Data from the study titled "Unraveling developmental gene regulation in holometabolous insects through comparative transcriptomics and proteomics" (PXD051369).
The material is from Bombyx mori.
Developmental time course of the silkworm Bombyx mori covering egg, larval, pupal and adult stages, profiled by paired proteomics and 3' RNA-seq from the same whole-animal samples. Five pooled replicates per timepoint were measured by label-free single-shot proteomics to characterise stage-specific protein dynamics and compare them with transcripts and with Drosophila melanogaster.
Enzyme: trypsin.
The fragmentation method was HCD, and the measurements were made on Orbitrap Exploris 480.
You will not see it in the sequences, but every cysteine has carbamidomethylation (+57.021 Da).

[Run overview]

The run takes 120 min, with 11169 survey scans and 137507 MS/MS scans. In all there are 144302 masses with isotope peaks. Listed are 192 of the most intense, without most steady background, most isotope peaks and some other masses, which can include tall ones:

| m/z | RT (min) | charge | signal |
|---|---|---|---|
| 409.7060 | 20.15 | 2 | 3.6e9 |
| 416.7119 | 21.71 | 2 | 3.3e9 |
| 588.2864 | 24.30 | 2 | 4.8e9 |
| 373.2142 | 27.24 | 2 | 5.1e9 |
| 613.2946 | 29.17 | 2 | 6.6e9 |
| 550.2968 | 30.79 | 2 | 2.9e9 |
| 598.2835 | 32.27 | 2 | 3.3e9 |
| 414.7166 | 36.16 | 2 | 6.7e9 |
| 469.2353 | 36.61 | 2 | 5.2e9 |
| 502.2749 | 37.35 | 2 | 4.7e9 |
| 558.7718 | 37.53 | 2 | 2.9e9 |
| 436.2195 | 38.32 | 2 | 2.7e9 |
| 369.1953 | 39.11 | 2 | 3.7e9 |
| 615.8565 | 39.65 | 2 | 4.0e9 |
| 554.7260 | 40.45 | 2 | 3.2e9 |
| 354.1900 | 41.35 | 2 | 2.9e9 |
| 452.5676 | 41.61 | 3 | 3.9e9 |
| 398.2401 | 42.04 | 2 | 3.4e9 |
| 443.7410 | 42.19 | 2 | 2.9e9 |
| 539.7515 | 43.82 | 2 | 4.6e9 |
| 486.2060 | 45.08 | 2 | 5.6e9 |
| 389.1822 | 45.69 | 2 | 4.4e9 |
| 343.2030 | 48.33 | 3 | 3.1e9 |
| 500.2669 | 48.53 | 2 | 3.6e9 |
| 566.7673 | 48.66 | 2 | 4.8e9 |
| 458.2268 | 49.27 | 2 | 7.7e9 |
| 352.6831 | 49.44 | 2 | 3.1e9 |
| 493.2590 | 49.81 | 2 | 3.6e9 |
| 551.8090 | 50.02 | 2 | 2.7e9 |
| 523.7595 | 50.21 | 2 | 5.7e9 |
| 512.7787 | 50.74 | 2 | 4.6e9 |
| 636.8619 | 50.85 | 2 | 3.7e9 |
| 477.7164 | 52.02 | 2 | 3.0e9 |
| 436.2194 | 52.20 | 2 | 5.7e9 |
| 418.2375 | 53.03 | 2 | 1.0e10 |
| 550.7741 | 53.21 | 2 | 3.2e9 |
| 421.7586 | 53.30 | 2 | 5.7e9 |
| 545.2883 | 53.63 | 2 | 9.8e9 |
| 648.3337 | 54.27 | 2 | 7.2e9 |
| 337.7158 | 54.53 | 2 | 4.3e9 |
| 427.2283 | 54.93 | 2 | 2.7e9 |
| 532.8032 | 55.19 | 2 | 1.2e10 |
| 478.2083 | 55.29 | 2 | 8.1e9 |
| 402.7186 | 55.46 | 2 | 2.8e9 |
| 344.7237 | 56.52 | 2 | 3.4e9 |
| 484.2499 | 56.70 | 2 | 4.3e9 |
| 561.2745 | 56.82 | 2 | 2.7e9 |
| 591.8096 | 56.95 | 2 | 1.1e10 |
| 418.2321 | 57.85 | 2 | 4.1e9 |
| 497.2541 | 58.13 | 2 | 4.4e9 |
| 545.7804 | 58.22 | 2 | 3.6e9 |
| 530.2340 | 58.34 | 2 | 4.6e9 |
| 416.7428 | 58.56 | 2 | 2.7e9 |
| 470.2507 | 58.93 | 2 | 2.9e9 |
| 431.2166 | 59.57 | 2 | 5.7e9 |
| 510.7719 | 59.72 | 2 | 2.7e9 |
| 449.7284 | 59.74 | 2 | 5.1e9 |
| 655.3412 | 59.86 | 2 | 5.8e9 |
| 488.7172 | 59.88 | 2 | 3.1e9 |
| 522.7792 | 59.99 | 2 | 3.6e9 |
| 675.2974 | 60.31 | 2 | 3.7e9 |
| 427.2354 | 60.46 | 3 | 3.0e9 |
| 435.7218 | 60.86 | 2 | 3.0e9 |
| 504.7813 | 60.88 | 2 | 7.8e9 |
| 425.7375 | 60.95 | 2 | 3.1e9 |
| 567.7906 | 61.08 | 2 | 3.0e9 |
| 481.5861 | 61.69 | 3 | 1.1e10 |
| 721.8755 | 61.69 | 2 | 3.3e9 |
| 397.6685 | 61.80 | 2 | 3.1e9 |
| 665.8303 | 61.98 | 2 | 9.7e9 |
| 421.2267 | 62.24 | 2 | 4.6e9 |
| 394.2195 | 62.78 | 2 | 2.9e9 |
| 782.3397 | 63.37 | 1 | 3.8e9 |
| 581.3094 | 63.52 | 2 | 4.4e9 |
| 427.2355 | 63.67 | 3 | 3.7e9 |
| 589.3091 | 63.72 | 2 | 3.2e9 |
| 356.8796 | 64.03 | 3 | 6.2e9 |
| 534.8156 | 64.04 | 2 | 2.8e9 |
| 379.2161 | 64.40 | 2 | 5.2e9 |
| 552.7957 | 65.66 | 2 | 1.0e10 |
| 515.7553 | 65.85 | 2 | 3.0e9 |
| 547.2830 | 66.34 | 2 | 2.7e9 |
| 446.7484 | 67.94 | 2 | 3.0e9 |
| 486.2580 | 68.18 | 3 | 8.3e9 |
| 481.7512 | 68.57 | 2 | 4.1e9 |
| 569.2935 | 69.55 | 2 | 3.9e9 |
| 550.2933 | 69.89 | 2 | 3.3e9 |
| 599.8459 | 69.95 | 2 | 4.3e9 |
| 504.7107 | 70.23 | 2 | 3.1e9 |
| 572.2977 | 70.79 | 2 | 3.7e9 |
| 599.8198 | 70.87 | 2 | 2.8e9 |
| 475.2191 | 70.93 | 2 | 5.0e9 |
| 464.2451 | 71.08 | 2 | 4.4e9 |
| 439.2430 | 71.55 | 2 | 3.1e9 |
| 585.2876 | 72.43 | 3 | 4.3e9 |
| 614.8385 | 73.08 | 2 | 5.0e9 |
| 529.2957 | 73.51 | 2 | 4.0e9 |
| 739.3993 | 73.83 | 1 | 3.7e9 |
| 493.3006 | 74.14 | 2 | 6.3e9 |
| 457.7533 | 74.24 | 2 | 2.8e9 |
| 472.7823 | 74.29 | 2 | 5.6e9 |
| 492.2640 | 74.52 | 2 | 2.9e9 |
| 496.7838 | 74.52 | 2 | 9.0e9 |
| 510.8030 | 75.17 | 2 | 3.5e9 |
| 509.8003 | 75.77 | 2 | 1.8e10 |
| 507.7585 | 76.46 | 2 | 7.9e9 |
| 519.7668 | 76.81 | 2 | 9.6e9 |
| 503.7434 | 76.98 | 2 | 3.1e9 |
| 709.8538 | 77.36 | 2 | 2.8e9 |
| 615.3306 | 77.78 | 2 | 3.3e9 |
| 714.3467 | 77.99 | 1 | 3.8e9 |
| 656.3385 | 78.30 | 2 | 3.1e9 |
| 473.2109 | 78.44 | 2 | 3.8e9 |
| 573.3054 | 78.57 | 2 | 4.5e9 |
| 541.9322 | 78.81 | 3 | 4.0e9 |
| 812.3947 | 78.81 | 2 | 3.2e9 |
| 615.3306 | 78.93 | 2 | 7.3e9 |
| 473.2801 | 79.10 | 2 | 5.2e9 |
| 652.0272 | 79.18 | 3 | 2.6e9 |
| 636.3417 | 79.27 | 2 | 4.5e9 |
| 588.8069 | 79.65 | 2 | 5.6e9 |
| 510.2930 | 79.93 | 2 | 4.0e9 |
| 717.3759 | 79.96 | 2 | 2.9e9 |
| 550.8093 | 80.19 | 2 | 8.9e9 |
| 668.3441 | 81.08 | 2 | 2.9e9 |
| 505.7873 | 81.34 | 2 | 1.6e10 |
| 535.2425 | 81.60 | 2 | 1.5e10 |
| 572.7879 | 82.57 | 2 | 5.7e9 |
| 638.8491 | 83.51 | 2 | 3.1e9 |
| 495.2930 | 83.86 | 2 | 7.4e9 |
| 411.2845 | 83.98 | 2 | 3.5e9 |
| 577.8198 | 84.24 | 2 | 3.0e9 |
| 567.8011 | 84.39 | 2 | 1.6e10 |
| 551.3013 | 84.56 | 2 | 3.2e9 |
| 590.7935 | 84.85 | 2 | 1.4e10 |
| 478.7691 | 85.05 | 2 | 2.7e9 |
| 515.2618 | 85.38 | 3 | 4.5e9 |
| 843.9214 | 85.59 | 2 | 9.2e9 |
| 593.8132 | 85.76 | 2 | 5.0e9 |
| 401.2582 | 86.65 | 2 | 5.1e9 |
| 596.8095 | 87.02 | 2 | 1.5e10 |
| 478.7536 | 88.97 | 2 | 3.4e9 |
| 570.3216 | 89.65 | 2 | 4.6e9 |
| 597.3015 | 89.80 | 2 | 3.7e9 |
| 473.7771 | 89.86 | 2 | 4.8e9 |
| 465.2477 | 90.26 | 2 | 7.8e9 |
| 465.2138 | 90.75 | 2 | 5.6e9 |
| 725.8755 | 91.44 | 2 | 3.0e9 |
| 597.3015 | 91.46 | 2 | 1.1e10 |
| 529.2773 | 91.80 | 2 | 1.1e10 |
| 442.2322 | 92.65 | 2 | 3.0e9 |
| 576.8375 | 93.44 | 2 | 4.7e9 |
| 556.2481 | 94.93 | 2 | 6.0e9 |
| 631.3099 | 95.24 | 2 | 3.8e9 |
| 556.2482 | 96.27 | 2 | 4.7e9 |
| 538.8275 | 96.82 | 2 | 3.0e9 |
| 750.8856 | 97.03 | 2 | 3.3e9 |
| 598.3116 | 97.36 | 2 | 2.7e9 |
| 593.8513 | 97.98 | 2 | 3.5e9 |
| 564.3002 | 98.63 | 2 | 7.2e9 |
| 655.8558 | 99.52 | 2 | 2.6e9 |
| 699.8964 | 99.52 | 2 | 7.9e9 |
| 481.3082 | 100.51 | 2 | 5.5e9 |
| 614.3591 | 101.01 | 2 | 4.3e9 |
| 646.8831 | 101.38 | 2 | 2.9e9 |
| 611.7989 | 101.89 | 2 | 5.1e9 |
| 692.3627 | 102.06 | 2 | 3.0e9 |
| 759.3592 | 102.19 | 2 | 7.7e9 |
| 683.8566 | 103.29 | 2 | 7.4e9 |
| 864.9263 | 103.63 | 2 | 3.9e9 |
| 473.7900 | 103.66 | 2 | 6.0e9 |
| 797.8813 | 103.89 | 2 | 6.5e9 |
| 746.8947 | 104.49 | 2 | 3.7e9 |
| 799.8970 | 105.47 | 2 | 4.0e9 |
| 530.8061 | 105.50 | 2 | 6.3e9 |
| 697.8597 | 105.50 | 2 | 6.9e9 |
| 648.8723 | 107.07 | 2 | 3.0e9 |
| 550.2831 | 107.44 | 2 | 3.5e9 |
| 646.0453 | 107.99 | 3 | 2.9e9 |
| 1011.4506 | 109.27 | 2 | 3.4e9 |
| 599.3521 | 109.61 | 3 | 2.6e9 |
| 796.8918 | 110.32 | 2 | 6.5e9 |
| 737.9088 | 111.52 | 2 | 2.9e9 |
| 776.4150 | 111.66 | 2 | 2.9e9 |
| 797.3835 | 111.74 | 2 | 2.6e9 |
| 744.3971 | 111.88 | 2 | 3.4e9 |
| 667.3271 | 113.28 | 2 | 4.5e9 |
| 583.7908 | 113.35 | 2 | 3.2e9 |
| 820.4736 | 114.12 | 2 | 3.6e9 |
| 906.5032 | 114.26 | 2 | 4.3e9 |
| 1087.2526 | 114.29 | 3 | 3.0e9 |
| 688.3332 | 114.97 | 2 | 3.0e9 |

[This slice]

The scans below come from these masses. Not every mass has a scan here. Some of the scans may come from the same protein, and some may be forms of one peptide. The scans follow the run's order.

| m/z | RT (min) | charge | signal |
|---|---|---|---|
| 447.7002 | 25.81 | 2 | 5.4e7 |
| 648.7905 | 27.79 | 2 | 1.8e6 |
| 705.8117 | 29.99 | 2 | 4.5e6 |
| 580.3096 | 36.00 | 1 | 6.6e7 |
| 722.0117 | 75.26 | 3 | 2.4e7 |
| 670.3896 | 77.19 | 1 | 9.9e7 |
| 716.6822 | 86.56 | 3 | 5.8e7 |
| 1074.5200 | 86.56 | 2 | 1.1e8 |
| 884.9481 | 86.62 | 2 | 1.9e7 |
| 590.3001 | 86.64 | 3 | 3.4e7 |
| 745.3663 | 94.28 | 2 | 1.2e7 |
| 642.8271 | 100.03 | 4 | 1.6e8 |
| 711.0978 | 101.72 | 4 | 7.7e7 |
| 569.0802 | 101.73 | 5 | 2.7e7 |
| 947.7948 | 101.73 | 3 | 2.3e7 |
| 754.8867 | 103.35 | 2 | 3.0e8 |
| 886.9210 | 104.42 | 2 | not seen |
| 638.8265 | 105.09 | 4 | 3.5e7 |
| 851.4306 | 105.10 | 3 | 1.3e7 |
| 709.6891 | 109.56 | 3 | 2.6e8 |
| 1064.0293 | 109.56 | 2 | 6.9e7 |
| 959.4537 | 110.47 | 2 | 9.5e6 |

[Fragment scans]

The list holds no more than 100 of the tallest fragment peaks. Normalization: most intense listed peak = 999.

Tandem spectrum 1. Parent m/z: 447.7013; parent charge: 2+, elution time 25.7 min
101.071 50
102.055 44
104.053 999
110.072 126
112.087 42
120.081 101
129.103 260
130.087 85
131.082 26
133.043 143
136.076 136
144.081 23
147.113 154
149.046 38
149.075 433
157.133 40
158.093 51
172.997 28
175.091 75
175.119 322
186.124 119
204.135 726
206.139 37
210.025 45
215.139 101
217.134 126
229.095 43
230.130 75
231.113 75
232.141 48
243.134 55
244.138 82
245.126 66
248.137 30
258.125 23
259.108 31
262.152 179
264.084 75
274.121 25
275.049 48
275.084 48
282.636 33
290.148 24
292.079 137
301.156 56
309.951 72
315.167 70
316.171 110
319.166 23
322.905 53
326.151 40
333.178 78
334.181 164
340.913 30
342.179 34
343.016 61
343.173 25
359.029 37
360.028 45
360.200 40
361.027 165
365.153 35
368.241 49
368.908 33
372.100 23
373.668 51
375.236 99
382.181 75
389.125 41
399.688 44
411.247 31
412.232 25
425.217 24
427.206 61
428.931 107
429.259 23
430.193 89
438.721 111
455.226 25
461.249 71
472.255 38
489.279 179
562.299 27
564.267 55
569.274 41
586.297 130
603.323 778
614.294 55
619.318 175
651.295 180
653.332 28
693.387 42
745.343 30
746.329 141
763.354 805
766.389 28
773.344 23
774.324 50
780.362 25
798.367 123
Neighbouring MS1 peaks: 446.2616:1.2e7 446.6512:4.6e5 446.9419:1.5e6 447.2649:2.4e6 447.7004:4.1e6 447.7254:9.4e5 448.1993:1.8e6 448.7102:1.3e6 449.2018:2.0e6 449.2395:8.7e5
Assigned peaks: {"104.053": "Imm-M", "763.354": "y6", "603.323": "y5", "175.119": "y1", "262.152": "y2", "489.279": "y4", "133.043": "Imm-C(cam)", "746.329": "y6-NH3", "292.079": "b2", "586.297": "y5-NH3", "375.236": "y3", "244.138": "y2-H2O", "264.084": "a2", "382.181": "y6^2", "315.167": "int(NLS)", "245.126": "y2-NH3", "373.668": "y6-NH3^2", "158.093": "y1-NH3", "275.084": "int(CN)", "229.095": "int(NN)", "112.087": "Imm-R-NH3", "389.125": "int(CNN)", "472.255": "y4-NH3", "342.179": "int(NNL)", "745.343": "y6-H2O"}
Plausible peptides:
  MCNNLSR (prob. 0.99)
Protein: Phenoloxidase subunit 1 (Q27451)
Further peaks fit a co-eluting peptide: QFGTTQGR (2+, m/z 447.73): y2 232.141, y3 360.200, y4 461.249, y5 562.299, y6 619.318, y7 766.389

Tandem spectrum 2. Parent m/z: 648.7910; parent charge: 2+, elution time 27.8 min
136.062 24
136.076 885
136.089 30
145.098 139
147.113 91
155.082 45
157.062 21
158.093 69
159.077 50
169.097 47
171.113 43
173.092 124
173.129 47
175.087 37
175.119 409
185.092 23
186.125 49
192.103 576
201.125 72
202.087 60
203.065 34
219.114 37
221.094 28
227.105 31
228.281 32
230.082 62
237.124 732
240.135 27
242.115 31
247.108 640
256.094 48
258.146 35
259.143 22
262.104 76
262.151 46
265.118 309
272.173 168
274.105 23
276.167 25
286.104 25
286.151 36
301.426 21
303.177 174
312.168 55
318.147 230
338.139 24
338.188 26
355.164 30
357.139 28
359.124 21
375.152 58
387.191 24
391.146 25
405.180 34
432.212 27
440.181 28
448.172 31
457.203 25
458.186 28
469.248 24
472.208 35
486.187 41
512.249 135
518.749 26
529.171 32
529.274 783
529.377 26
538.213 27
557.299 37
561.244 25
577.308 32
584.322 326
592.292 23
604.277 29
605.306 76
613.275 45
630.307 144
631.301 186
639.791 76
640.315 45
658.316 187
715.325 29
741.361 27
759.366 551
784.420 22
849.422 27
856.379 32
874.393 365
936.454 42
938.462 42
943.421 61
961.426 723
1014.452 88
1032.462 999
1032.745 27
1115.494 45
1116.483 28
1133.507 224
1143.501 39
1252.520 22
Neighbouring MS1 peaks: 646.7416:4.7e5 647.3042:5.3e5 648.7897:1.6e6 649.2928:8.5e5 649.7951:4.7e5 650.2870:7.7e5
Assigned peaks: {"1032.462": "y9", "136.076": "Imm-Y", "529.274": "y4", "237.124": "a2", "961.426": "y8", "247.108": "b2-H2O", "759.366": "y6", "175.119": "y1", "874.393": "y7", "265.118": "b2", "318.147": "b3-H2O", "1133.507": "y10", "658.316": "y5", "303.177": "y2", "145.098": "int(TA-CO)", "512.249": "y4-NH3", "173.092": "int(TA)", "1014.452": "y9-H2O", "639.791": "precursor-H2O^2", "158.093": "y1-NH3", "943.421": "y8-H2O", "375.152": "int(TASD)", "159.077": "int(AS)", "256.094": "int(ASD-H2O)", "1115.494": "y10-H2O", "155.082": "int(TA-H2O)", "286.151": "y2-NH3", "472.208": "y8-H2O^2", "203.065": "int(SD)", "405.180": "b4-H2O", "856.379": "y7-H2O", "227.105": "int(EP)", "355.164": "int(PEQ)", "1116.483": "y10-NH3", "538.213": "b5", "741.361": "y6-H2O", "274.105": "int(ASD)"}
Plausible peptides:
  YTASDTEPEQR (prob. 0.99)
Protein: Phenoloxidase subunit 1 (Q27451)

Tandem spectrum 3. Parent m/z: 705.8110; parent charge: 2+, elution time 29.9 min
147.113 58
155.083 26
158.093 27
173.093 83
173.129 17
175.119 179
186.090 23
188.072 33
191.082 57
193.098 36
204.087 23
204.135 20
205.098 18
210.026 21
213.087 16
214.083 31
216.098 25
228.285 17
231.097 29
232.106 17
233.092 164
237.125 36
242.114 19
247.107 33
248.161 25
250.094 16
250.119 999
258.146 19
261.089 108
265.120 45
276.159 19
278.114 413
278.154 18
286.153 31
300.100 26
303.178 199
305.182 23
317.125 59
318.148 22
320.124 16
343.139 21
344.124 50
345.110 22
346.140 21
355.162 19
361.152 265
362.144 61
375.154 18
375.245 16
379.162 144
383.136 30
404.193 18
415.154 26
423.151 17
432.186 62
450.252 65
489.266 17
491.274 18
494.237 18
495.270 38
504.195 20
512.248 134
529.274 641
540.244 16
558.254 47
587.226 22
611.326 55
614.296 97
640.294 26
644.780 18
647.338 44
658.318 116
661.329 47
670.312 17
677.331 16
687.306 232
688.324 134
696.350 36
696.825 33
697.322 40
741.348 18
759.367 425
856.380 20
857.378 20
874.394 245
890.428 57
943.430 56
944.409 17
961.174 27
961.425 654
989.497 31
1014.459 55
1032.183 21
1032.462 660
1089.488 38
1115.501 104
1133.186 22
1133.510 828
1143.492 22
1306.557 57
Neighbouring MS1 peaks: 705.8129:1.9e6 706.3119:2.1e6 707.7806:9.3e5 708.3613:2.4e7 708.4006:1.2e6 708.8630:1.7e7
Against scan 2, this peptide measures about 114.04 Da heavier. Recurring here: that scan's y2, y4, y5, y6, y7, y8, y9 and y10. Moved by the same mass: scan 2's b2 to 379.162 (b3 here).
Assigned peaks: {"250.119": "a2", "1133.510": "y10", "1032.462": "y9", "961.425": "y8", "529.274": "y4", "759.367": "y6", "278.114": "b2", "361.152": "b3-H2O", "874.394": "y7", "303.178": "y2", "175.119": "y1", "379.162": "b3", "512.248": "y4-NH3", "658.318": "y5", "261.089": "b2-NH3", "1115.501": "y10-H2O", "173.093": "int(TA)", "432.186": "b4-H2O", "1014.459": "y9-H2O", "558.254": "y10-H2O^2", "265.120": "int(YT)", "237.125": "int(YT-CO)", "247.107": "int(YT-H2O)", "286.153": "y2-NH3", "231.097": "int(TE)", "158.093": "y1-NH3", "155.083": "int(TA-H2O)", "857.378": "y7-H2O iso1", "856.380": "y7-H2O", "355.162": "int(PEQ)", "741.348": "y6-H2O", "375.154": "int(TASD)", "213.087": "int(TE-H2O)"}
Plausible peptides:
  NYTASDTEPEQR (prob. 0.99)
Protein: Phenoloxidase subunit 1 (Q27451)

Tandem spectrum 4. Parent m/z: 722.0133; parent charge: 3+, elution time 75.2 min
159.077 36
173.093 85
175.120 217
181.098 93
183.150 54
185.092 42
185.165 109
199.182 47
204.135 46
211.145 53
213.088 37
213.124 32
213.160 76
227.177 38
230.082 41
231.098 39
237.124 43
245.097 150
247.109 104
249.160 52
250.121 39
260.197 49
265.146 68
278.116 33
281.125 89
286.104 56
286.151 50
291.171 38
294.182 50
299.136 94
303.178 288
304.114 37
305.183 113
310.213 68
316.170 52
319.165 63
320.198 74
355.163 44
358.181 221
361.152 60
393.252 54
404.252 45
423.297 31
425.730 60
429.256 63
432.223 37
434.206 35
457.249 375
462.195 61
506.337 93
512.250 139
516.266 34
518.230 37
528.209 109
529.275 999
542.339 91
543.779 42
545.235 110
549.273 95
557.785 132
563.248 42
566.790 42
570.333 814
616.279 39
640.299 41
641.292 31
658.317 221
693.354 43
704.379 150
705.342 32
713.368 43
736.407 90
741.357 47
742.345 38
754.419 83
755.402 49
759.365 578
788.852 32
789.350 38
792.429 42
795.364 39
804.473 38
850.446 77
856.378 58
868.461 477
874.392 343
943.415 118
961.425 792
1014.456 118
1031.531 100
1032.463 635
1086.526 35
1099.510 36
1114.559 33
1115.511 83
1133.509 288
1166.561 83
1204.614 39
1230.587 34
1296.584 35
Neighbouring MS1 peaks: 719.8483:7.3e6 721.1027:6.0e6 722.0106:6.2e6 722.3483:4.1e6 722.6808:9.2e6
Against scan 3, this peptide measures about 753.41 Da heavier. The peaks in common include scan 3's y2, y4, y5, y6, y7, y8, y9 and y10. Shifted by that mass: that scan's b2 to 1031.531 (b9 here).
Assigned peaks: {"529.275": "y4", "570.333": "b5", "961.425": "y8", "1032.463": "y9", "759.365": "y6", "868.461": "b8", "457.249": "b4", "874.392": "y7", "303.178": "y2", "1133.509": "y10", "358.181": "b3", "658.317": "y5", "175.120": "y1", "245.097": "b2", "512.250": "y4-NH3", "943.415": "y8-H2O", "1014.456": "y9-H2O", "185.165": "int(IV-CO)", "1031.531": "b9", "299.136": "int(PSN)", "506.337": "b5-CH4SO", "181.098": "b2-CH4SO", "542.339": "a5", "736.407": "b7-H2O", "281.125": "int(PSN-H2O)", "173.093": "int(TA)", "754.419": "b7", "850.446": "b8-H2O", "213.160": "int(IV)", "310.213": "int(PIV)", "429.256": "a4", "856.378": "y7-H2O", "286.104": "int(SDT-H2O)", "183.150": "int(PI-CO)", "393.252": "b4-CH4SO", "211.145": "int(PI)", "286.151": "y2-NH3", "294.182": "b3-CH4SO", "741.357": "y6-H2O", "355.163": "int(PEQ)", "185.092": "int(PS)", "563.248": "int(PSNYT)", "250.121": "int(NY-CO)", "231.098": "int(TE)", "742.345": "y6-NH3", "789.350": "y14-H2O^2 iso1", "213.088": "int(TE-H2O)", "432.223": "y3", "304.114": "int(SDT)", "159.077": "int(AS)", "1296.584": "y11", "1114.559": "b10-H2O", "278.116": "int(NY)", "788.852": "y14-H2O^2", "641.292": "y5-NH3", "423.297": "int(PIVI)"}
Plausible peptides:
  M(ox)PIVIPSNYTASDTEPEQR (prob. 0.99)
Protein: Phenoloxidase subunit 1 (Q27451)

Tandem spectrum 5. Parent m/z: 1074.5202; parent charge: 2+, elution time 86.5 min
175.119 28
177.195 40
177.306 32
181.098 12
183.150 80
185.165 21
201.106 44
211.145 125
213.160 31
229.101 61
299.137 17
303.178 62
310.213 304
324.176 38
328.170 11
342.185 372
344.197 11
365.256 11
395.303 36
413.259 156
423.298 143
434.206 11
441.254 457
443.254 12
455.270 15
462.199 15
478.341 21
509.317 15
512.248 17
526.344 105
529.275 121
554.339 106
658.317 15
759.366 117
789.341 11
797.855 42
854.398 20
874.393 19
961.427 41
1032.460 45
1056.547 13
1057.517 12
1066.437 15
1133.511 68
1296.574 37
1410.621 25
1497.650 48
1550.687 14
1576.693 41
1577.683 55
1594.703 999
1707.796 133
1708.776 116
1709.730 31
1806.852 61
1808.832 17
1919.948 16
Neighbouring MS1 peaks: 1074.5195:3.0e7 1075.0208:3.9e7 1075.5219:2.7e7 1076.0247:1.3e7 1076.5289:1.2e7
Against scan 4, this peptide measures about 15.99 Da lighter. Shared peaks include scan 4's y4, y5, y6, y7, y8, y9, y10 and y11. Moved by the same mass: that scan's b2 to 229.101, b3 to 342.185, b4 to 441.254, b5 to 554.339.
Assigned peaks: {"1594.703": "y14", "441.254": "b4", "342.185": "b3", "310.213": "int(PIV)", "413.259": "a4", "423.298": "int(PIVI)", "1707.796": "y15", "211.145": "int(PI)", "529.275": "y4", "759.366": "y6", "554.339": "b5", "526.344": "a5", "183.150": "int(PI-CO)", "1133.511": "y10", "303.178": "y2", "229.101": "b2", "1806.852": "y16", "1577.683": "y14-NH3", "1497.650": "y13", "1032.460": "y9", "201.106": "a2", "797.855": "y14^2", "961.427": "y8", "1576.693": "y14-H2O", "324.176": "b3-H2O", "1296.574": "y11", "213.160": "int(IV)", "175.119": "y1", "1410.621": "y12", "185.165": "int(IV-CO)", "854.398": "y15^2", "874.393": "y7", "299.137": "int(PSN)", "512.248": "y4-NH3", "1919.948": "y17", "658.317": "y5", "462.199": "int(PSNY)", "789.341": "y14-NH3^2"}
Plausible peptides:
  MPIVIPSNYTASDTEPEQR (prob. 0.99)
Protein: Phenoloxidase subunit 1 (Q27451)

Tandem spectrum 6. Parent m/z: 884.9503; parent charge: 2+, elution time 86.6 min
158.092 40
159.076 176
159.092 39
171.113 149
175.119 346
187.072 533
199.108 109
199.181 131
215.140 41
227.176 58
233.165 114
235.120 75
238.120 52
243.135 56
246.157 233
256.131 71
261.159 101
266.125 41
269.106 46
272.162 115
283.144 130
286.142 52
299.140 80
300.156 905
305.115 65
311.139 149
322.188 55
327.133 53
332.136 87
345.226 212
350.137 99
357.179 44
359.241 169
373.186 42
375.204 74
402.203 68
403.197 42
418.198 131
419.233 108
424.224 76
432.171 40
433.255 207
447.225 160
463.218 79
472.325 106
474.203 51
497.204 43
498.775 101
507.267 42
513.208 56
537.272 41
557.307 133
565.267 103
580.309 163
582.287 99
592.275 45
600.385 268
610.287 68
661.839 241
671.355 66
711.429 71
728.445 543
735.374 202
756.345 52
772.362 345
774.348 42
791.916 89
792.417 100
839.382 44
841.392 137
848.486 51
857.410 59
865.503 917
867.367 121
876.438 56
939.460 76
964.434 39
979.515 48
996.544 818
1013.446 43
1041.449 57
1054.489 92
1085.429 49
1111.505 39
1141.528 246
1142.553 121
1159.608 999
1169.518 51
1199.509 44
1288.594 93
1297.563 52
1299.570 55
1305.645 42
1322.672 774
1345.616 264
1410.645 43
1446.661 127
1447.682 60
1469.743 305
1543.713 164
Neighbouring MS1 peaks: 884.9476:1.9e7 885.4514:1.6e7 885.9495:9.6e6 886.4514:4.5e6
Assigned peaks: {"1159.608": "y9", "865.503": "y7", "300.156": "b3", "996.544": "y8", "1322.672": "y10", "728.445": "y6", "187.072": "b2", "175.119": "y1", "1469.743": "y11", "600.385": "y5", "661.839": "y10^2", "246.157": "y2", "433.255": "y7^2", "735.374": "y11^2", "159.076": "a2", "359.241": "y3", "580.309": "y9^2", "447.225": "b4", "311.139": "int(FY)", "199.181": "int(II-CO)", "283.144": "int(FY-CO)", "272.162": "a3", "233.165": "int(LF-CO)", "419.233": "a4", "472.325": "y4", "498.775": "y8^2", "261.159": "int(LF)", "792.417": "y12^2 iso1", "791.916": "y12^2", "299.140": "int(YY-CO)", "424.224": "int(LFY)", "610.287": "b5", "227.176": "int(II)", "1041.449": "b8", "876.438": "precursor-NH3^2", "243.135": "int(EL)", "327.133": "int(YY)", "1297.563": "b10", "474.203": "int(FYY)", "1169.518": "b9", "979.515": "y8-NH3", "269.106": "int(MH)", "592.275": "b5-H2O", "1410.645": "b11", "1305.645": "y10-NH3", "507.267": "int(HQQI)", "266.125": "int(HQ)", "215.140": "int(EL-CO)", "432.171": "int(YMH)", "158.092": "y1-NH3"}
Plausible peptides:
  GELFYYMHQQIIAR (prob. 0.99)
Protein: Phenoloxidase subunit 1 (Q27451)

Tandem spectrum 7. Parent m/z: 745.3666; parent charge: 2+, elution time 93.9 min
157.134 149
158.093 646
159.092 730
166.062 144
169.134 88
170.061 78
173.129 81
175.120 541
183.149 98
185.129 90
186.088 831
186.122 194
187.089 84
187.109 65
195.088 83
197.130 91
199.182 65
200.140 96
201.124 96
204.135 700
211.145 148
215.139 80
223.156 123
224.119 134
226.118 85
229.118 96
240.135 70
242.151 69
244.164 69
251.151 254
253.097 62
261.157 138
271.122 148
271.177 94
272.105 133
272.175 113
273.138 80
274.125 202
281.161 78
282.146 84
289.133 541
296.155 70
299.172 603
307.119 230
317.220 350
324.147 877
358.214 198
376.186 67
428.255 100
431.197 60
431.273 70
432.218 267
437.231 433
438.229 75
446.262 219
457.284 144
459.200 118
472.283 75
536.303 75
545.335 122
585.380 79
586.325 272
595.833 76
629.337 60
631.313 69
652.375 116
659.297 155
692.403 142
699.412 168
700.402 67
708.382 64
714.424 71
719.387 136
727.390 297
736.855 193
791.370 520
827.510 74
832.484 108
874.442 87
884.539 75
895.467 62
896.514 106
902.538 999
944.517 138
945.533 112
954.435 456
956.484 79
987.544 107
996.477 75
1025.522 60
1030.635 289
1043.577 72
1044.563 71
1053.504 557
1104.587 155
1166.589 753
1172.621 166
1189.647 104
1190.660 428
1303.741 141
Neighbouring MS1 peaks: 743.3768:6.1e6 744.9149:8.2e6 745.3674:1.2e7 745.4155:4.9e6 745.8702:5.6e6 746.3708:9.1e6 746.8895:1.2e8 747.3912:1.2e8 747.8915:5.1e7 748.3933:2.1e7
Assigned peaks: {"324.147": "b2", "1166.589": "y10", "159.092": "Imm-W", "158.093": "y1-NH3", "1053.504": "y9", "175.120": "y1", "791.370": "y7", "954.435": "y8", "437.231": "b3", "432.218": "y4", "736.855": "precursor-NH3^2", "536.303": "b4", "296.155": "a2", "431.197": "int(PFDA)"}
Plausible peptides:
  WHLVYPFDAADR (prob. 0.99)
Protein: Phenoloxidase subunit 1 (Q27451)

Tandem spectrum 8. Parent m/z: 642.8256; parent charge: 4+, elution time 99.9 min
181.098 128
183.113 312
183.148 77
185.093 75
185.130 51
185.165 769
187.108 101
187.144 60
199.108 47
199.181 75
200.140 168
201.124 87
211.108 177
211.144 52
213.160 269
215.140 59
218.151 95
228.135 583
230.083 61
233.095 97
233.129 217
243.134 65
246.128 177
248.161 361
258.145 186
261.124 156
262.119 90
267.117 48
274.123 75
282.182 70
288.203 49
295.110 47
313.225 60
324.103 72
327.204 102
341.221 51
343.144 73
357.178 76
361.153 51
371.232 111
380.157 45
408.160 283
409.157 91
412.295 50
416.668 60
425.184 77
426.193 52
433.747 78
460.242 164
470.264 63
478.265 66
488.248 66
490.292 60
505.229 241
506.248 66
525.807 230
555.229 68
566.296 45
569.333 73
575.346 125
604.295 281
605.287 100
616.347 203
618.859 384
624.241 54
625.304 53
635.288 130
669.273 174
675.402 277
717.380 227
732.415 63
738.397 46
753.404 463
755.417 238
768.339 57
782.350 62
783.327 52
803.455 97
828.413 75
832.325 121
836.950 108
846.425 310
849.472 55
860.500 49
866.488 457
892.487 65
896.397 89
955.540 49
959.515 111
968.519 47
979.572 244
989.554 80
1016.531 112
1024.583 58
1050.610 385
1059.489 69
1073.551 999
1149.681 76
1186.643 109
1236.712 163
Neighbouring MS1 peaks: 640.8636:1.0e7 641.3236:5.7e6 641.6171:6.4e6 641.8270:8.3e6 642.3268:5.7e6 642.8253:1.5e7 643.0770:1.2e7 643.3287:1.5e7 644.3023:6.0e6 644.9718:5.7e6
Assigned peaks: {"228.135": "b2", "753.404": "y6", "866.488": "y7", "1050.610": "y9", "618.859": "y11^2", "248.161": "y2", "408.160": "int(PYM(ox))", "675.402": "y12^2", "979.572": "y8", "755.417": "y13^2", "525.807": "y9^2", "616.347": "y5", "258.145": "int(SVA)", "211.108": "b2-NH3", "669.273": "int(PYM(ox)FN)", "200.140": "a2", "460.242": "y4", "1236.712": "y11", "635.288": "b5", "575.346": "y10^2", "371.232": "int(LSVA)", "836.950": "y14^2", "409.157": "int(M(ox)FN)", "896.397": "b7", "433.747": "y7^2", "425.184": "int(FNY)", "1149.681": "y10", "343.144": "int(CLS-H2O)", "555.229": "int(PYM(ox)F)", "488.248": "b4", "506.248": "int(HRPD)", "782.350": "b6", "490.292": "y8^2", "361.153": "int(CLS)"}
Plausible peptides:
  INPYM(ox)FNYCLSVAILHRPDTK (prob. 0.99)
Protein: Phenoloxidase subunit 1 (Q27451)

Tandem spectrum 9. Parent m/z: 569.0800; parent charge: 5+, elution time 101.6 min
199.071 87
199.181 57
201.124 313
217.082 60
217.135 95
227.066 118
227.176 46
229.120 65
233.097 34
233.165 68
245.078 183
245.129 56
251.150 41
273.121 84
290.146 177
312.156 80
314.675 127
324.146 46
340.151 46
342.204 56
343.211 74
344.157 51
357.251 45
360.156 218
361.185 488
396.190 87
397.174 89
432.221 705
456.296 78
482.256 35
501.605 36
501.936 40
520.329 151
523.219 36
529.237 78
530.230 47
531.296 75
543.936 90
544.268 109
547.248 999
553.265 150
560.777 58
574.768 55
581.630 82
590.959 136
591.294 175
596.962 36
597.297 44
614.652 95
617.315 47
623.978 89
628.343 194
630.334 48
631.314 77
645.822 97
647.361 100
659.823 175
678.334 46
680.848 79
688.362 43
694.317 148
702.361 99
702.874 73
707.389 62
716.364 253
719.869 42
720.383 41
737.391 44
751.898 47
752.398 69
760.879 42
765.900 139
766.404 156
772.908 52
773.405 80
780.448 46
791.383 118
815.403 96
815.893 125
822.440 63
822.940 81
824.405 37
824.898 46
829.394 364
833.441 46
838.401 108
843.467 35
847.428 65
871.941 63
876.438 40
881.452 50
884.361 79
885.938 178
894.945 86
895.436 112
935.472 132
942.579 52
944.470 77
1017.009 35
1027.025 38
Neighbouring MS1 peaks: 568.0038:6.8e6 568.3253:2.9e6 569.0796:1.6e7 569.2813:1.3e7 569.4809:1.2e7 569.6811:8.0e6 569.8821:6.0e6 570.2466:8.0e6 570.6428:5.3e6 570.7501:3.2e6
Assigned peaks: {"547.248": "y5", "432.221": "y4", "361.185": "y3", "829.394": "b13-H2O^2", "201.124": "int(DI-CO)", "360.156": "int(PFD)", "245.078": "b2", "885.938": "b14-H2O^2", "290.146": "y2", "694.317": "y6", "935.472": "b15-H2O^2", "227.066": "b2-H2O", "838.401": "b13^2", "217.135": "int(PF-CO)", "397.174": "b4-H2O", "396.190": "y7^2", "894.945": "b14^2", "273.121": "y2-NH3", "529.237": "y5-H2O", "944.470": "b15^2", "229.120": "int(DI)", "217.082": "a2", "245.129": "int(PF)", "344.157": "y3-NH3", "340.151": "b3-H2O", "324.146": "int(HW)", "737.391": "b7-H2O", "597.297": "b14^3 iso1", "251.150": "int(LH)", "596.962": "b14^3", "523.219": "int(YPFD)", "1017.009": "b16-H2O^2"}
Plausible peptides:
  EDIGINLHHWHWHLVYPFDAADR (prob. 0.90)
Protein: Phenoloxidase subunit 1 (Q27451)

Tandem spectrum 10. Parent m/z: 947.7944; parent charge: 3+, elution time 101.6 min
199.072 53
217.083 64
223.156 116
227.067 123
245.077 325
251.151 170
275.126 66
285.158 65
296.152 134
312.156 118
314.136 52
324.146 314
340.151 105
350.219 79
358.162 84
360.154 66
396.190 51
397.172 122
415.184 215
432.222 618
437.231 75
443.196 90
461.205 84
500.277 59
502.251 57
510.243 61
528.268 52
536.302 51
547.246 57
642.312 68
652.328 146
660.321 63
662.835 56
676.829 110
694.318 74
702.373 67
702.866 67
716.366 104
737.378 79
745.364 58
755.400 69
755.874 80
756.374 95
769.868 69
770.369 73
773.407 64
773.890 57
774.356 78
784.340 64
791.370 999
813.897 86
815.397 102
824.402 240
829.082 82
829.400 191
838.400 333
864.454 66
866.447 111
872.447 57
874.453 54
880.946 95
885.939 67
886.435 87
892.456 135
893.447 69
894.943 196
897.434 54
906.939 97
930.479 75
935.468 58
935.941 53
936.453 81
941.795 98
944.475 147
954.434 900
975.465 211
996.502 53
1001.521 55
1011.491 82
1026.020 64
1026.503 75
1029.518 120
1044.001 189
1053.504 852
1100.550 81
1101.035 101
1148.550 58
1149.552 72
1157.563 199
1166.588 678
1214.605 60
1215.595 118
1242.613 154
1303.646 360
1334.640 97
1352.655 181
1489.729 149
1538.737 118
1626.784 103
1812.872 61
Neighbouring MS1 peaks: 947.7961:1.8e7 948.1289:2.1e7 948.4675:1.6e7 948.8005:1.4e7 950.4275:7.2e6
Same neutral mass as scan 9, at another charge and at about the same time. The peaks in common include scan 9's b2, b13^2, b14^2, b15^2, y4, y5, y6 and y7^2.
Assigned peaks: {"791.370": "y7", "954.434": "y8", "1053.504": "y9", "1166.588": "y10", "432.222": "y4", "1303.646": "y11", "838.400": "b13^2", "245.077": "b2", "324.146": "int(HW)", "415.184": "b4", "975.465": "y15^2", "1157.563": "y18^2", "894.943": "b14^2", "829.400": "b13-H2O^2", "1044.001": "y16^2", "1352.655": "b11", "251.151": "int(LH)", "1242.613": "y20^2", "1489.729": "y12", "944.475": "b15^2", "652.328": "y11^2", "892.456": "b8", "296.152": "int(HW-CO)", "227.067": "b2-H2O", "397.172": "b4-H2O", "1029.518": "b9", "1215.595": "b10", "1538.737": "b12", "223.156": "int(LH-CO)", "676.829": "b11^2", "340.151": "b3-H2O", "1626.784": "y13", "941.795": "precursor-H2O^3", "1334.640": "b11-H2O", "906.939": "y14^2", "886.435": "b14-NH3^2", "813.897": "y13^2", "461.205": "int(HHW)", "358.162": "b3", "737.378": "b7-H2O", "350.219": "int(HLV)", "437.231": "int(WHL)", "694.318": "y6", "770.369": "b12^2 iso1", "1149.552": "y10-NH3", "769.868": "b12^2", "755.400": "b7", "642.312": "b6", "885.939": "b14-H2O^2", "275.126": "int(HH)", "360.154": "int(PFD)", "285.158": "int(GIN)", "217.083": "a2", "1812.872": "y14", "500.277": "a5", "1148.550": "y18-H2O^2", "745.364": "y12^2", "935.468": "b15-H2O^2", "547.246": "y5", "502.251": "int(NLHH)", "1001.521": "a9", "874.453": "b8-H2O", "528.268": "b5", "536.302": "int(WHLV)", "396.190": "y7^2"}
Plausible peptides:
  EDIGINLHHWHWHLVYPFDAADR (prob. 0.99)
Protein: Phenoloxidase subunit 1 (Q27451)

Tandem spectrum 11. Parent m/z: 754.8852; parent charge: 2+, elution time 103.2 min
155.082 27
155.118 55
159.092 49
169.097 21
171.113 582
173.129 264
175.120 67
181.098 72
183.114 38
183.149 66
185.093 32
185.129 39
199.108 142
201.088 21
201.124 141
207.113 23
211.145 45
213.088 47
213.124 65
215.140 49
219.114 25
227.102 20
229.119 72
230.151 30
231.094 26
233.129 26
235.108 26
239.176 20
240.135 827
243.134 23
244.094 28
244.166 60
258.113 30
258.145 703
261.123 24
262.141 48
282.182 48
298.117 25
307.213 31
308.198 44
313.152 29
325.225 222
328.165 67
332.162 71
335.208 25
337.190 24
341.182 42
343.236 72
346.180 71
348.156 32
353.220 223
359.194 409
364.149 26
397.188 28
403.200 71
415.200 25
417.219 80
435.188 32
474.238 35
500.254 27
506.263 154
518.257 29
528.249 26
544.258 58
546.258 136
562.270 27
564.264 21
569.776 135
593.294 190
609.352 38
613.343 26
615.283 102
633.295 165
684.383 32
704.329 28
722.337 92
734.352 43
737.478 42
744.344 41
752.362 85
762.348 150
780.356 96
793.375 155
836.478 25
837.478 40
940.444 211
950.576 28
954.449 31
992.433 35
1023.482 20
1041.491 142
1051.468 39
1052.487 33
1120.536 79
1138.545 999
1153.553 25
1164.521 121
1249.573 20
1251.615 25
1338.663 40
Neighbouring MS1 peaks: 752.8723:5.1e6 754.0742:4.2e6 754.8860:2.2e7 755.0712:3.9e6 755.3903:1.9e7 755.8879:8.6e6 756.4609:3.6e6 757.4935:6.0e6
Assigned peaks: {"1138.545": "y10", "240.135": "b3-H2O", "258.145": "b3", "171.113": "b2", "359.194": "y3", "173.129": "int(LS-CO)", "353.220": "b4-H2O", "940.444": "y8", "593.294": "y5", "793.375": "y7", "506.263": "y4", "1041.491": "y9", "199.108": "int(PT)", "201.124": "int(LS)", "546.258": "int(PTFAE)", "569.776": "y10^2", "722.337": "y6", "1120.536": "y10-H2O", "181.098": "int(PT-H2O)", "346.180": "int(PTF)", "332.162": "int(SFP)", "328.165": "int(PTF-H2O)", "183.149": "int(IP-CO)", "262.141": "y2", "213.088": "int(PD)", "211.145": "int(IP)", "341.182": "y3-H2O", "1338.663": "y12", "183.114": "int(LS-H2O)", "348.156": "int(FAE)", "185.093": "int(PD-CO)", "435.188": "int(FAES)", "230.151": "a3", "397.188": "y7^2", "704.329": "y6-H2O", "364.149": "int(ESF)", "235.108": "int(SF)", "219.114": "int(FA)", "207.113": "int(SF-CO)", "201.088": "int(AE)", "1023.482": "y9-H2O"}
Plausible peptides:
  GLSIPTFAESFPDK (prob. 0.99)
Protein: Phenoloxidase subunit 1 (Q27451)

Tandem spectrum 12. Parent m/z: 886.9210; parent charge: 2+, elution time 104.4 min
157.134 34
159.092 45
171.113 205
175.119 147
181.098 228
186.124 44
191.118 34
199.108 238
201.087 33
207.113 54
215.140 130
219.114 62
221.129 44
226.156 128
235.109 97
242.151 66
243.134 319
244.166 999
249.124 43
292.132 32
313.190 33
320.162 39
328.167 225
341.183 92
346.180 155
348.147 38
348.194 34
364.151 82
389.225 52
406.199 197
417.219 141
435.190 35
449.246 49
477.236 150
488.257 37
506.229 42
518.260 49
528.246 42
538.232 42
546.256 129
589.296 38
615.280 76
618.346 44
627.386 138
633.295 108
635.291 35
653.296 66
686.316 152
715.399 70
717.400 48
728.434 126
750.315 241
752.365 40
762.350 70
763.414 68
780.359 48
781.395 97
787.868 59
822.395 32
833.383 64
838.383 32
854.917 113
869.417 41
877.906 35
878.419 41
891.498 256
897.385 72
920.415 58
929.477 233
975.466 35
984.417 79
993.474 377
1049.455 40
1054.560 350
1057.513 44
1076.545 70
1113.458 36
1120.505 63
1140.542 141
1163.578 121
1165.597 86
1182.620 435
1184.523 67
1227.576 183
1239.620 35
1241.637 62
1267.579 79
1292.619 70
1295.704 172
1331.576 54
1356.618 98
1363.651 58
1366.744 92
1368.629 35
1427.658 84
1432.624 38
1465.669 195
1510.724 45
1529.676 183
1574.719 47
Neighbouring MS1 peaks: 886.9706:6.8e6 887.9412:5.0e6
Assigned peaks: {"244.166": "y2", "993.474": "y8", "750.315": "int(PDKFM(ox)D)", "199.108": "b2", "929.477": "y8-CH4SO", "181.098": "b2-H2O", "328.167": "b3-H2O", "171.113": "a2", "1465.669": "b13-CH4SO", "1529.676": "b13", "1227.576": "y10", "346.180": "b3", "417.219": "b4", "1140.542": "y9", "546.256": "b5", "226.156": "y2-H2O", "1163.578": "y10-CH4SO", "854.917": "precursor-CH4SO^2", "633.295": "b6", "1356.618": "y11", "781.395": "y6", "235.109": "int(SF)", "341.183": "y3-H2O", "1427.658": "y12", "364.151": "int(ESF)", "615.280": "b6-H2O", "1292.619": "y11-CH4SO", "762.350": "b7-H2O", "1076.545": "y9-CH4SO", "653.296": "y5", "219.114": "int(FA)", "787.868": "y13^2", "1363.651": "y12-CH4SO", "207.113": "int(SF-CO)", "518.260": "a5", "717.400": "y6-CH4SO", "780.359": "b7", "1574.719": "y13", "1510.724": "y13-CH4SO", "221.129": "int(TF-CO)", "249.124": "int(TF)", "528.246": "b5-H2O", "538.232": "int(DKFM(ox))", "506.229": "y4", "878.419": "y7-H2O", "752.365": "a7", "320.162": "int(TFA)", "589.296": "y5-CH4SO", "877.906": "precursor-H2O^2", "975.466": "y8-H2O", "435.190": "int(FAES)", "635.291": "y5-H2O", "191.118": "int(FA-CO)", "201.087": "int(AE)", "838.383": "y14^2"}
Plausible peptides:
  PTFAESFPDKFM(ox)DPK (prob. 0.90)
Protein: Phenoloxidase subunit 1 (Q27451)

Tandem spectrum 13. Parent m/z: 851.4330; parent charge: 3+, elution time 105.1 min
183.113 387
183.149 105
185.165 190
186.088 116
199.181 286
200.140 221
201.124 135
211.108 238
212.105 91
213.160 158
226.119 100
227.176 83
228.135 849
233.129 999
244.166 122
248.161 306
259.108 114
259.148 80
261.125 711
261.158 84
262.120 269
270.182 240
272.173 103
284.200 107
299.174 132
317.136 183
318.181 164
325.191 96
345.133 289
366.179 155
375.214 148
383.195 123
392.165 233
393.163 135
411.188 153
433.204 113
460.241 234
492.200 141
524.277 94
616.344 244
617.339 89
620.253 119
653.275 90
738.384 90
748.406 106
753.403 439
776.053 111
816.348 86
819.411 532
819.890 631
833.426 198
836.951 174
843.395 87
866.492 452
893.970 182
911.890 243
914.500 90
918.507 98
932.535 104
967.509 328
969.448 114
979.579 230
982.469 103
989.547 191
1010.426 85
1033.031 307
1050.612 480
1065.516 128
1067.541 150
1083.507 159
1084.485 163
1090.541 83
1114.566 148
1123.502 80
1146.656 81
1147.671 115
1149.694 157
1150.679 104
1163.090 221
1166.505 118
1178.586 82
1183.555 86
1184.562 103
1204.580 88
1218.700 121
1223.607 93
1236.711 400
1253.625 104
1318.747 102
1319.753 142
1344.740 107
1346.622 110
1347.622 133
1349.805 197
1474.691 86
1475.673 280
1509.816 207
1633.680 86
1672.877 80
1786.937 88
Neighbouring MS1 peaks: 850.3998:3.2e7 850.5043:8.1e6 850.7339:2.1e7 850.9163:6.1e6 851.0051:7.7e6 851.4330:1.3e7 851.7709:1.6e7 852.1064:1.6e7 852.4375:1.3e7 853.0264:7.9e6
Compared with scan 8, this peptide measures about 16.00 Da lighter. The peaks in common include scan 8's y5, y6, y7, y8, y9, y10, y11 and y14^2.
Assigned peaks: {"228.135": "b2", "1050.612": "y9", "866.492": "y7", "753.403": "y6", "1236.711": "y11", "967.509": "y16^2", "1033.031": "y17^2", "248.161": "y2", "616.344": "y5", "211.108": "b2-NH3", "460.241": "y4", "392.165": "int(PYM)", "979.579": "y8", "200.140": "a2", "1163.090": "y19^2", "1509.816": "y13", "1349.805": "y12", "893.970": "y15^2", "836.951": "y14^2", "1149.694": "y10", "1114.566": "y18^2", "393.163": "int(MFN)", "1218.700": "y11-H2O", "284.200": "int(VAI)", "325.191": "b3", "653.275": "int(PYMFN)", "1786.937": "y15", "816.348": "int(PYMFNY)", "1672.877": "y14"}
Plausible peptides:
  INPYMFNYCLSVAILHRPDTK (prob. 0.99)
Protein: Phenoloxidase subunit 1 (Q27451)

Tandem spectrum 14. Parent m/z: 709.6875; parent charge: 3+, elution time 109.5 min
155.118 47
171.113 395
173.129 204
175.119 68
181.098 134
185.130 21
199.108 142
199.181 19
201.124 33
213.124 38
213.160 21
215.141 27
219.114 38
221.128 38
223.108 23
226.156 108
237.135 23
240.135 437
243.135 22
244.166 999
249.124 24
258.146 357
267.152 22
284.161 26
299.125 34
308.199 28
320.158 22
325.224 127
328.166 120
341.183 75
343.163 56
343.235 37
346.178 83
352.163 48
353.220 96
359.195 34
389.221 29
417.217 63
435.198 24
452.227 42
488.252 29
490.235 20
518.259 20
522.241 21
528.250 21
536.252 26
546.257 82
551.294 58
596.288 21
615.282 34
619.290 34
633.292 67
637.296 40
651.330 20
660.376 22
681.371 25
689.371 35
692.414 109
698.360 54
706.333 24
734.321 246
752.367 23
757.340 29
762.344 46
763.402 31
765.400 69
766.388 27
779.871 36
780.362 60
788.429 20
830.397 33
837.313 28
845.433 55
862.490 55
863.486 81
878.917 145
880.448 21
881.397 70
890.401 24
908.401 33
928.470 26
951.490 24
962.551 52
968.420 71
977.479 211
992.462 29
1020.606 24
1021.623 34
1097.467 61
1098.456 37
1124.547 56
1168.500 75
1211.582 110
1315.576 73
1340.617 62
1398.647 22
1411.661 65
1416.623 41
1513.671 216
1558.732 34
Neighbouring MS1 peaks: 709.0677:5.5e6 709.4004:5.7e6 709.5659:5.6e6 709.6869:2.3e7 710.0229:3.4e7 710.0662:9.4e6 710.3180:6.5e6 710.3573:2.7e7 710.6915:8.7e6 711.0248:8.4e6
Against scan 11, the neutral mass is about 618.28 Da heavier. Shared peaks include that scan's b2 and b3. Shifted by that mass: scan 11's y3 to 977.479 (y8 here), y4 to 1124.547 (y9 here), y5 to 1211.582 (y10 here), y6 to 1340.617 (y11 here), y7 to 1411.661 (y12 here).
Assigned peaks: {"244.166": "y2", "240.135": "b3-H2O", "171.113": "b2", "258.146": "b3", "734.321": "int(PDKFMD)", "977.479": "y8", "173.129": "int(LS-CO)", "878.917": "y15^2", "199.108": "int(PT)", "181.098": "int(PT-H2O)", "328.166": "int(PTF-H2O)", "1211.582": "y10", "226.156": "y2-H2O", "353.220": "b4-H2O", "346.178": "int(PTF)", "546.257": "int(PTFAE)", "341.183": "y3-H2O", "765.400": "y6", "633.292": "int(PTFAES)", "1411.661": "y12", "417.217": "int(PTFA)", "1340.617": "y11", "1124.547": "y9", "221.128": "int(TF-CO)", "219.114": "int(FA)", "779.871": "y13^2", "359.195": "y3", "1558.732": "y13", "619.290": "y5-H2O", "201.124": "int(LS)", "830.397": "y14^2", "488.252": "int(FPDK)", "249.124": "int(TF)", "706.333": "y12^2", "522.241": "int(DKFM)", "490.235": "y4"}
Plausible peptides:
  GLSIPTFAESFPDKFMDPK (prob. 0.99)
Protein: Phenoloxidase subunit 1 (Q27451)

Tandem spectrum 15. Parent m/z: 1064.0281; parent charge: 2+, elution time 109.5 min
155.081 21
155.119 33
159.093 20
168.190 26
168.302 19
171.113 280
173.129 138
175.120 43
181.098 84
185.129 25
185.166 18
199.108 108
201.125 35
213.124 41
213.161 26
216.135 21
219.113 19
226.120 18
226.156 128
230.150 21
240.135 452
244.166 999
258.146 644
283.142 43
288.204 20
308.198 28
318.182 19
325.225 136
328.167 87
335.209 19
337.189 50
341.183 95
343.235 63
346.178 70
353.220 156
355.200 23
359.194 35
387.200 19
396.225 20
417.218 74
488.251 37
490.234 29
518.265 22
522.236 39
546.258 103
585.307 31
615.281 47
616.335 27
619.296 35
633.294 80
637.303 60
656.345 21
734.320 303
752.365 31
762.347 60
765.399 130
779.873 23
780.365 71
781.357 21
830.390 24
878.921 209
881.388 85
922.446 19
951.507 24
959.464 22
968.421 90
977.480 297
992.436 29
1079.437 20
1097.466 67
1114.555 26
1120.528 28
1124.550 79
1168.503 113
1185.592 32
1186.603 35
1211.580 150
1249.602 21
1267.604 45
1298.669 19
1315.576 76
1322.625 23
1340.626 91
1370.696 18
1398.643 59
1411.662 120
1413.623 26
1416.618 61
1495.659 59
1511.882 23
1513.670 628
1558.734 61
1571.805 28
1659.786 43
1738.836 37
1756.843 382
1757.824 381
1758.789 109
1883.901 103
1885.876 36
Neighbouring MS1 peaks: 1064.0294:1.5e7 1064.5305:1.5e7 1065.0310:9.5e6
The same neutral mass as scan 14, in a different charge state and at about the same time. The peaks in common include that scan's y9, y10, y11, y12, y13, y13^2, y14^2 and y15^2.
Assigned peaks: {"244.166": "y2", "258.146": "b3", "240.135": "b3-H2O", "1756.843": "y15", "734.320": "int(PDKFMD)", "977.480": "y8", "171.113": "b2", "878.921": "y15^2", "353.220": "b4-H2O", "1211.580": "y10", "173.129": "int(LS-CO)", "765.399": "y6", "226.156": "y2-H2O", "1411.662": "y12", "199.108": "int(PT)", "1883.901": "b17", "546.258": "int(PTFAE)", "341.183": "y3-H2O", "1340.626": "y11", "328.167": "int(PTF-H2O)", "181.098": "int(PT-H2O)", "633.294": "int(PTFAES)", "1124.550": "y9", "417.218": "int(PTFA)", "346.178": "int(PTF)", "1558.734": "y13", "637.303": "y5", "1659.786": "y14", "522.236": "int(DKFM)", "1738.836": "y15-H2O", "488.251": "int(FPDK)", "201.125": "int(LS)", "359.194": "y3", "619.296": "y5-H2O", "490.234": "y4", "830.390": "y14^2", "779.873": "y13^2", "1322.625": "y11-H2O", "959.464": "y8-H2O", "230.150": "a3", "219.113": "int(FA)"}
Plausible peptides:
  GLSIPTFAESFPDKFMDPK (prob. 0.99)
Protein: Phenoloxidase subunit 1 (Q27451)

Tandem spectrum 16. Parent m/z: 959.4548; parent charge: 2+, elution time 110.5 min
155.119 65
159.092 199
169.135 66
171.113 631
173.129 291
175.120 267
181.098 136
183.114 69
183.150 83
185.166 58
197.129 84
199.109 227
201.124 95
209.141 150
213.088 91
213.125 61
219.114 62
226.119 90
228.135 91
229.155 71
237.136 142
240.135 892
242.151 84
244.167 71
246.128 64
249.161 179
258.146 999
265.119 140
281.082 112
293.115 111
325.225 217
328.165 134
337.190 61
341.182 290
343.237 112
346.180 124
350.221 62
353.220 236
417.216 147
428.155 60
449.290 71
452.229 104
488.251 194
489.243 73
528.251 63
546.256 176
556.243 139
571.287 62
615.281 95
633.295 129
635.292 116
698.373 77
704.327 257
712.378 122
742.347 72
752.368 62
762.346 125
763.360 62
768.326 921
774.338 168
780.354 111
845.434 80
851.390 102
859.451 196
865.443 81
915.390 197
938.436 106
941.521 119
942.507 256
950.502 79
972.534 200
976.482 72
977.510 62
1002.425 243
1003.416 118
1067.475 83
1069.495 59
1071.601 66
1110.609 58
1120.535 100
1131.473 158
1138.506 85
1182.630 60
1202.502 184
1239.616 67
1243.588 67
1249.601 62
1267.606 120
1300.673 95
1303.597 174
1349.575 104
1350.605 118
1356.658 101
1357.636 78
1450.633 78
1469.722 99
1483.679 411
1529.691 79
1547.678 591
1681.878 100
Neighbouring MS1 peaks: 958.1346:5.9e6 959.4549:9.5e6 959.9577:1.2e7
Relative to scan 14, the neutral mass is about 209.15 Da lighter. Shared peaks include scan 14's b2 and b3. Moved by the same mass: scan 14's y4 to 281.082 (y2 here), y6 to 556.243 (y4 here), y8 to 768.326 (y6 here), y9 to 915.390 (y7 here), y10 to 1002.425 (y8 here).
Assigned peaks: {"258.146": "b3", "768.326": "y6", "240.135": "b3-H2O", "171.113": "b2", "1547.678": "y13", "1483.679": "y13-CH4SO", "341.182": "int(PDK)", "704.327": "y6-CH4SO", "1002.425": "y8", "353.220": "b4-H2O", "915.390": "y7", "488.251": "int(FPDK)", "1202.502": "y10", "546.256": "int(PTFAE)", "774.338": "y13^2", "1131.473": "y9", "417.216": "int(PTFA)", "556.243": "y4", "328.165": "int(PTF-H2O)", "346.180": "int(PTF)", "635.292": "int(PDKFM(ox))", "281.082": "y2", "1349.575": "y11", "851.390": "y7-CH4SO", "1138.506": "y10-CH4SO", "1067.475": "y9-CH4SO", "1450.633": "y12", "742.347": "y13-CH4SO^2", "428.155": "y3"}
Plausible peptides:
  GLSIPTFAESFPDKFM(ox)D (prob. 0.99)
Protein: Phenoloxidase subunit 1 (Q27451)

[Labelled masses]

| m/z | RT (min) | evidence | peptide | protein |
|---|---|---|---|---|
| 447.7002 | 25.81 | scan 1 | MCNNLSR | Phenoloxidase subunit 1 (Q27451) |
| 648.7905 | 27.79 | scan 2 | YTASDTEPEQR | Phenoloxidase subunit 1 (Q27451) |
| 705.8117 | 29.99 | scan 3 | NYTASDTEPEQR | Phenoloxidase subunit 1 (Q27451) |
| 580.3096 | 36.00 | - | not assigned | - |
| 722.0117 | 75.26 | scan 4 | M(ox)PIVIPSNYTASDTEPEQR | Phenoloxidase subunit 1 (Q27451) |
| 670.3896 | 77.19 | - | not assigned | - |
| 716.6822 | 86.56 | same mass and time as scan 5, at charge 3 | MPIVIPSNYTASDTEPEQR | Phenoloxidase subunit 1 (Q27451) |
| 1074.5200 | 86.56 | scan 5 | MPIVIPSNYTASDTEPEQR | Phenoloxidase subunit 1 (Q27451) |
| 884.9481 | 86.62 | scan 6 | GELFYYMHQQIIAR | Phenoloxidase subunit 1 (Q27451) |
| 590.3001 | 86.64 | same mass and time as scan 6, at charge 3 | GELFYYMHQQIIAR | Phenoloxidase subunit 1 (Q27451) |
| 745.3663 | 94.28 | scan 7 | WHLVYPFDAADR | Phenoloxidase subunit 1 (Q27451) |
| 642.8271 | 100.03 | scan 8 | INPYM(ox)FNYCLSVAILHRPDTK | Phenoloxidase subunit 1 (Q27451) |
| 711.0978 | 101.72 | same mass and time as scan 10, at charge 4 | EDIGINLHHWHWHLVYPFDAADR | Phenoloxidase subunit 1 (Q27451) |
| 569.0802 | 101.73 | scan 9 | EDIGINLHHWHWHLVYPFDAADR | Phenoloxidase subunit 1 (Q27451) |
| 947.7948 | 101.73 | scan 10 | EDIGINLHHWHWHLVYPFDAADR | Phenoloxidase subunit 1 (Q27451) |
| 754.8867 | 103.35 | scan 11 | GLSIPTFAESFPDK | Phenoloxidase subunit 1 (Q27451) |
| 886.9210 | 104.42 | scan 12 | PTFAESFPDKFM(ox)DPK | Phenoloxidase subunit 1 (Q27451) |
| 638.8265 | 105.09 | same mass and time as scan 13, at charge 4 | INPYMFNYCLSVAILHRPDTK | Phenoloxidase subunit 1 (Q27451) |
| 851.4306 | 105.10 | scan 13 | INPYMFNYCLSVAILHRPDTK | Phenoloxidase subunit 1 (Q27451) |
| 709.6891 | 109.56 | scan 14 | GLSIPTFAESFPDKFMDPK | Phenoloxidase subunit 1 (Q27451) |
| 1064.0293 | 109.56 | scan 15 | GLSIPTFAESFPDKFMDPK | Phenoloxidase subunit 1 (Q27451) |
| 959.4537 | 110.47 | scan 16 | GLSIPTFAESFPDKFM(ox)D | Phenoloxidase subunit 1 (Q27451) |

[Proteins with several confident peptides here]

- Scans 1, 2, 3, 4, 5, 6, 7, 8, 9, 10, 11, 12, 13, 14, 15 and 16: 12 peptides of Phenoloxidase subunit 1 (Q27451). These scans cover residues 120-159, 177-195, 201-223, 232-245 and 251-257 of its 685 residues.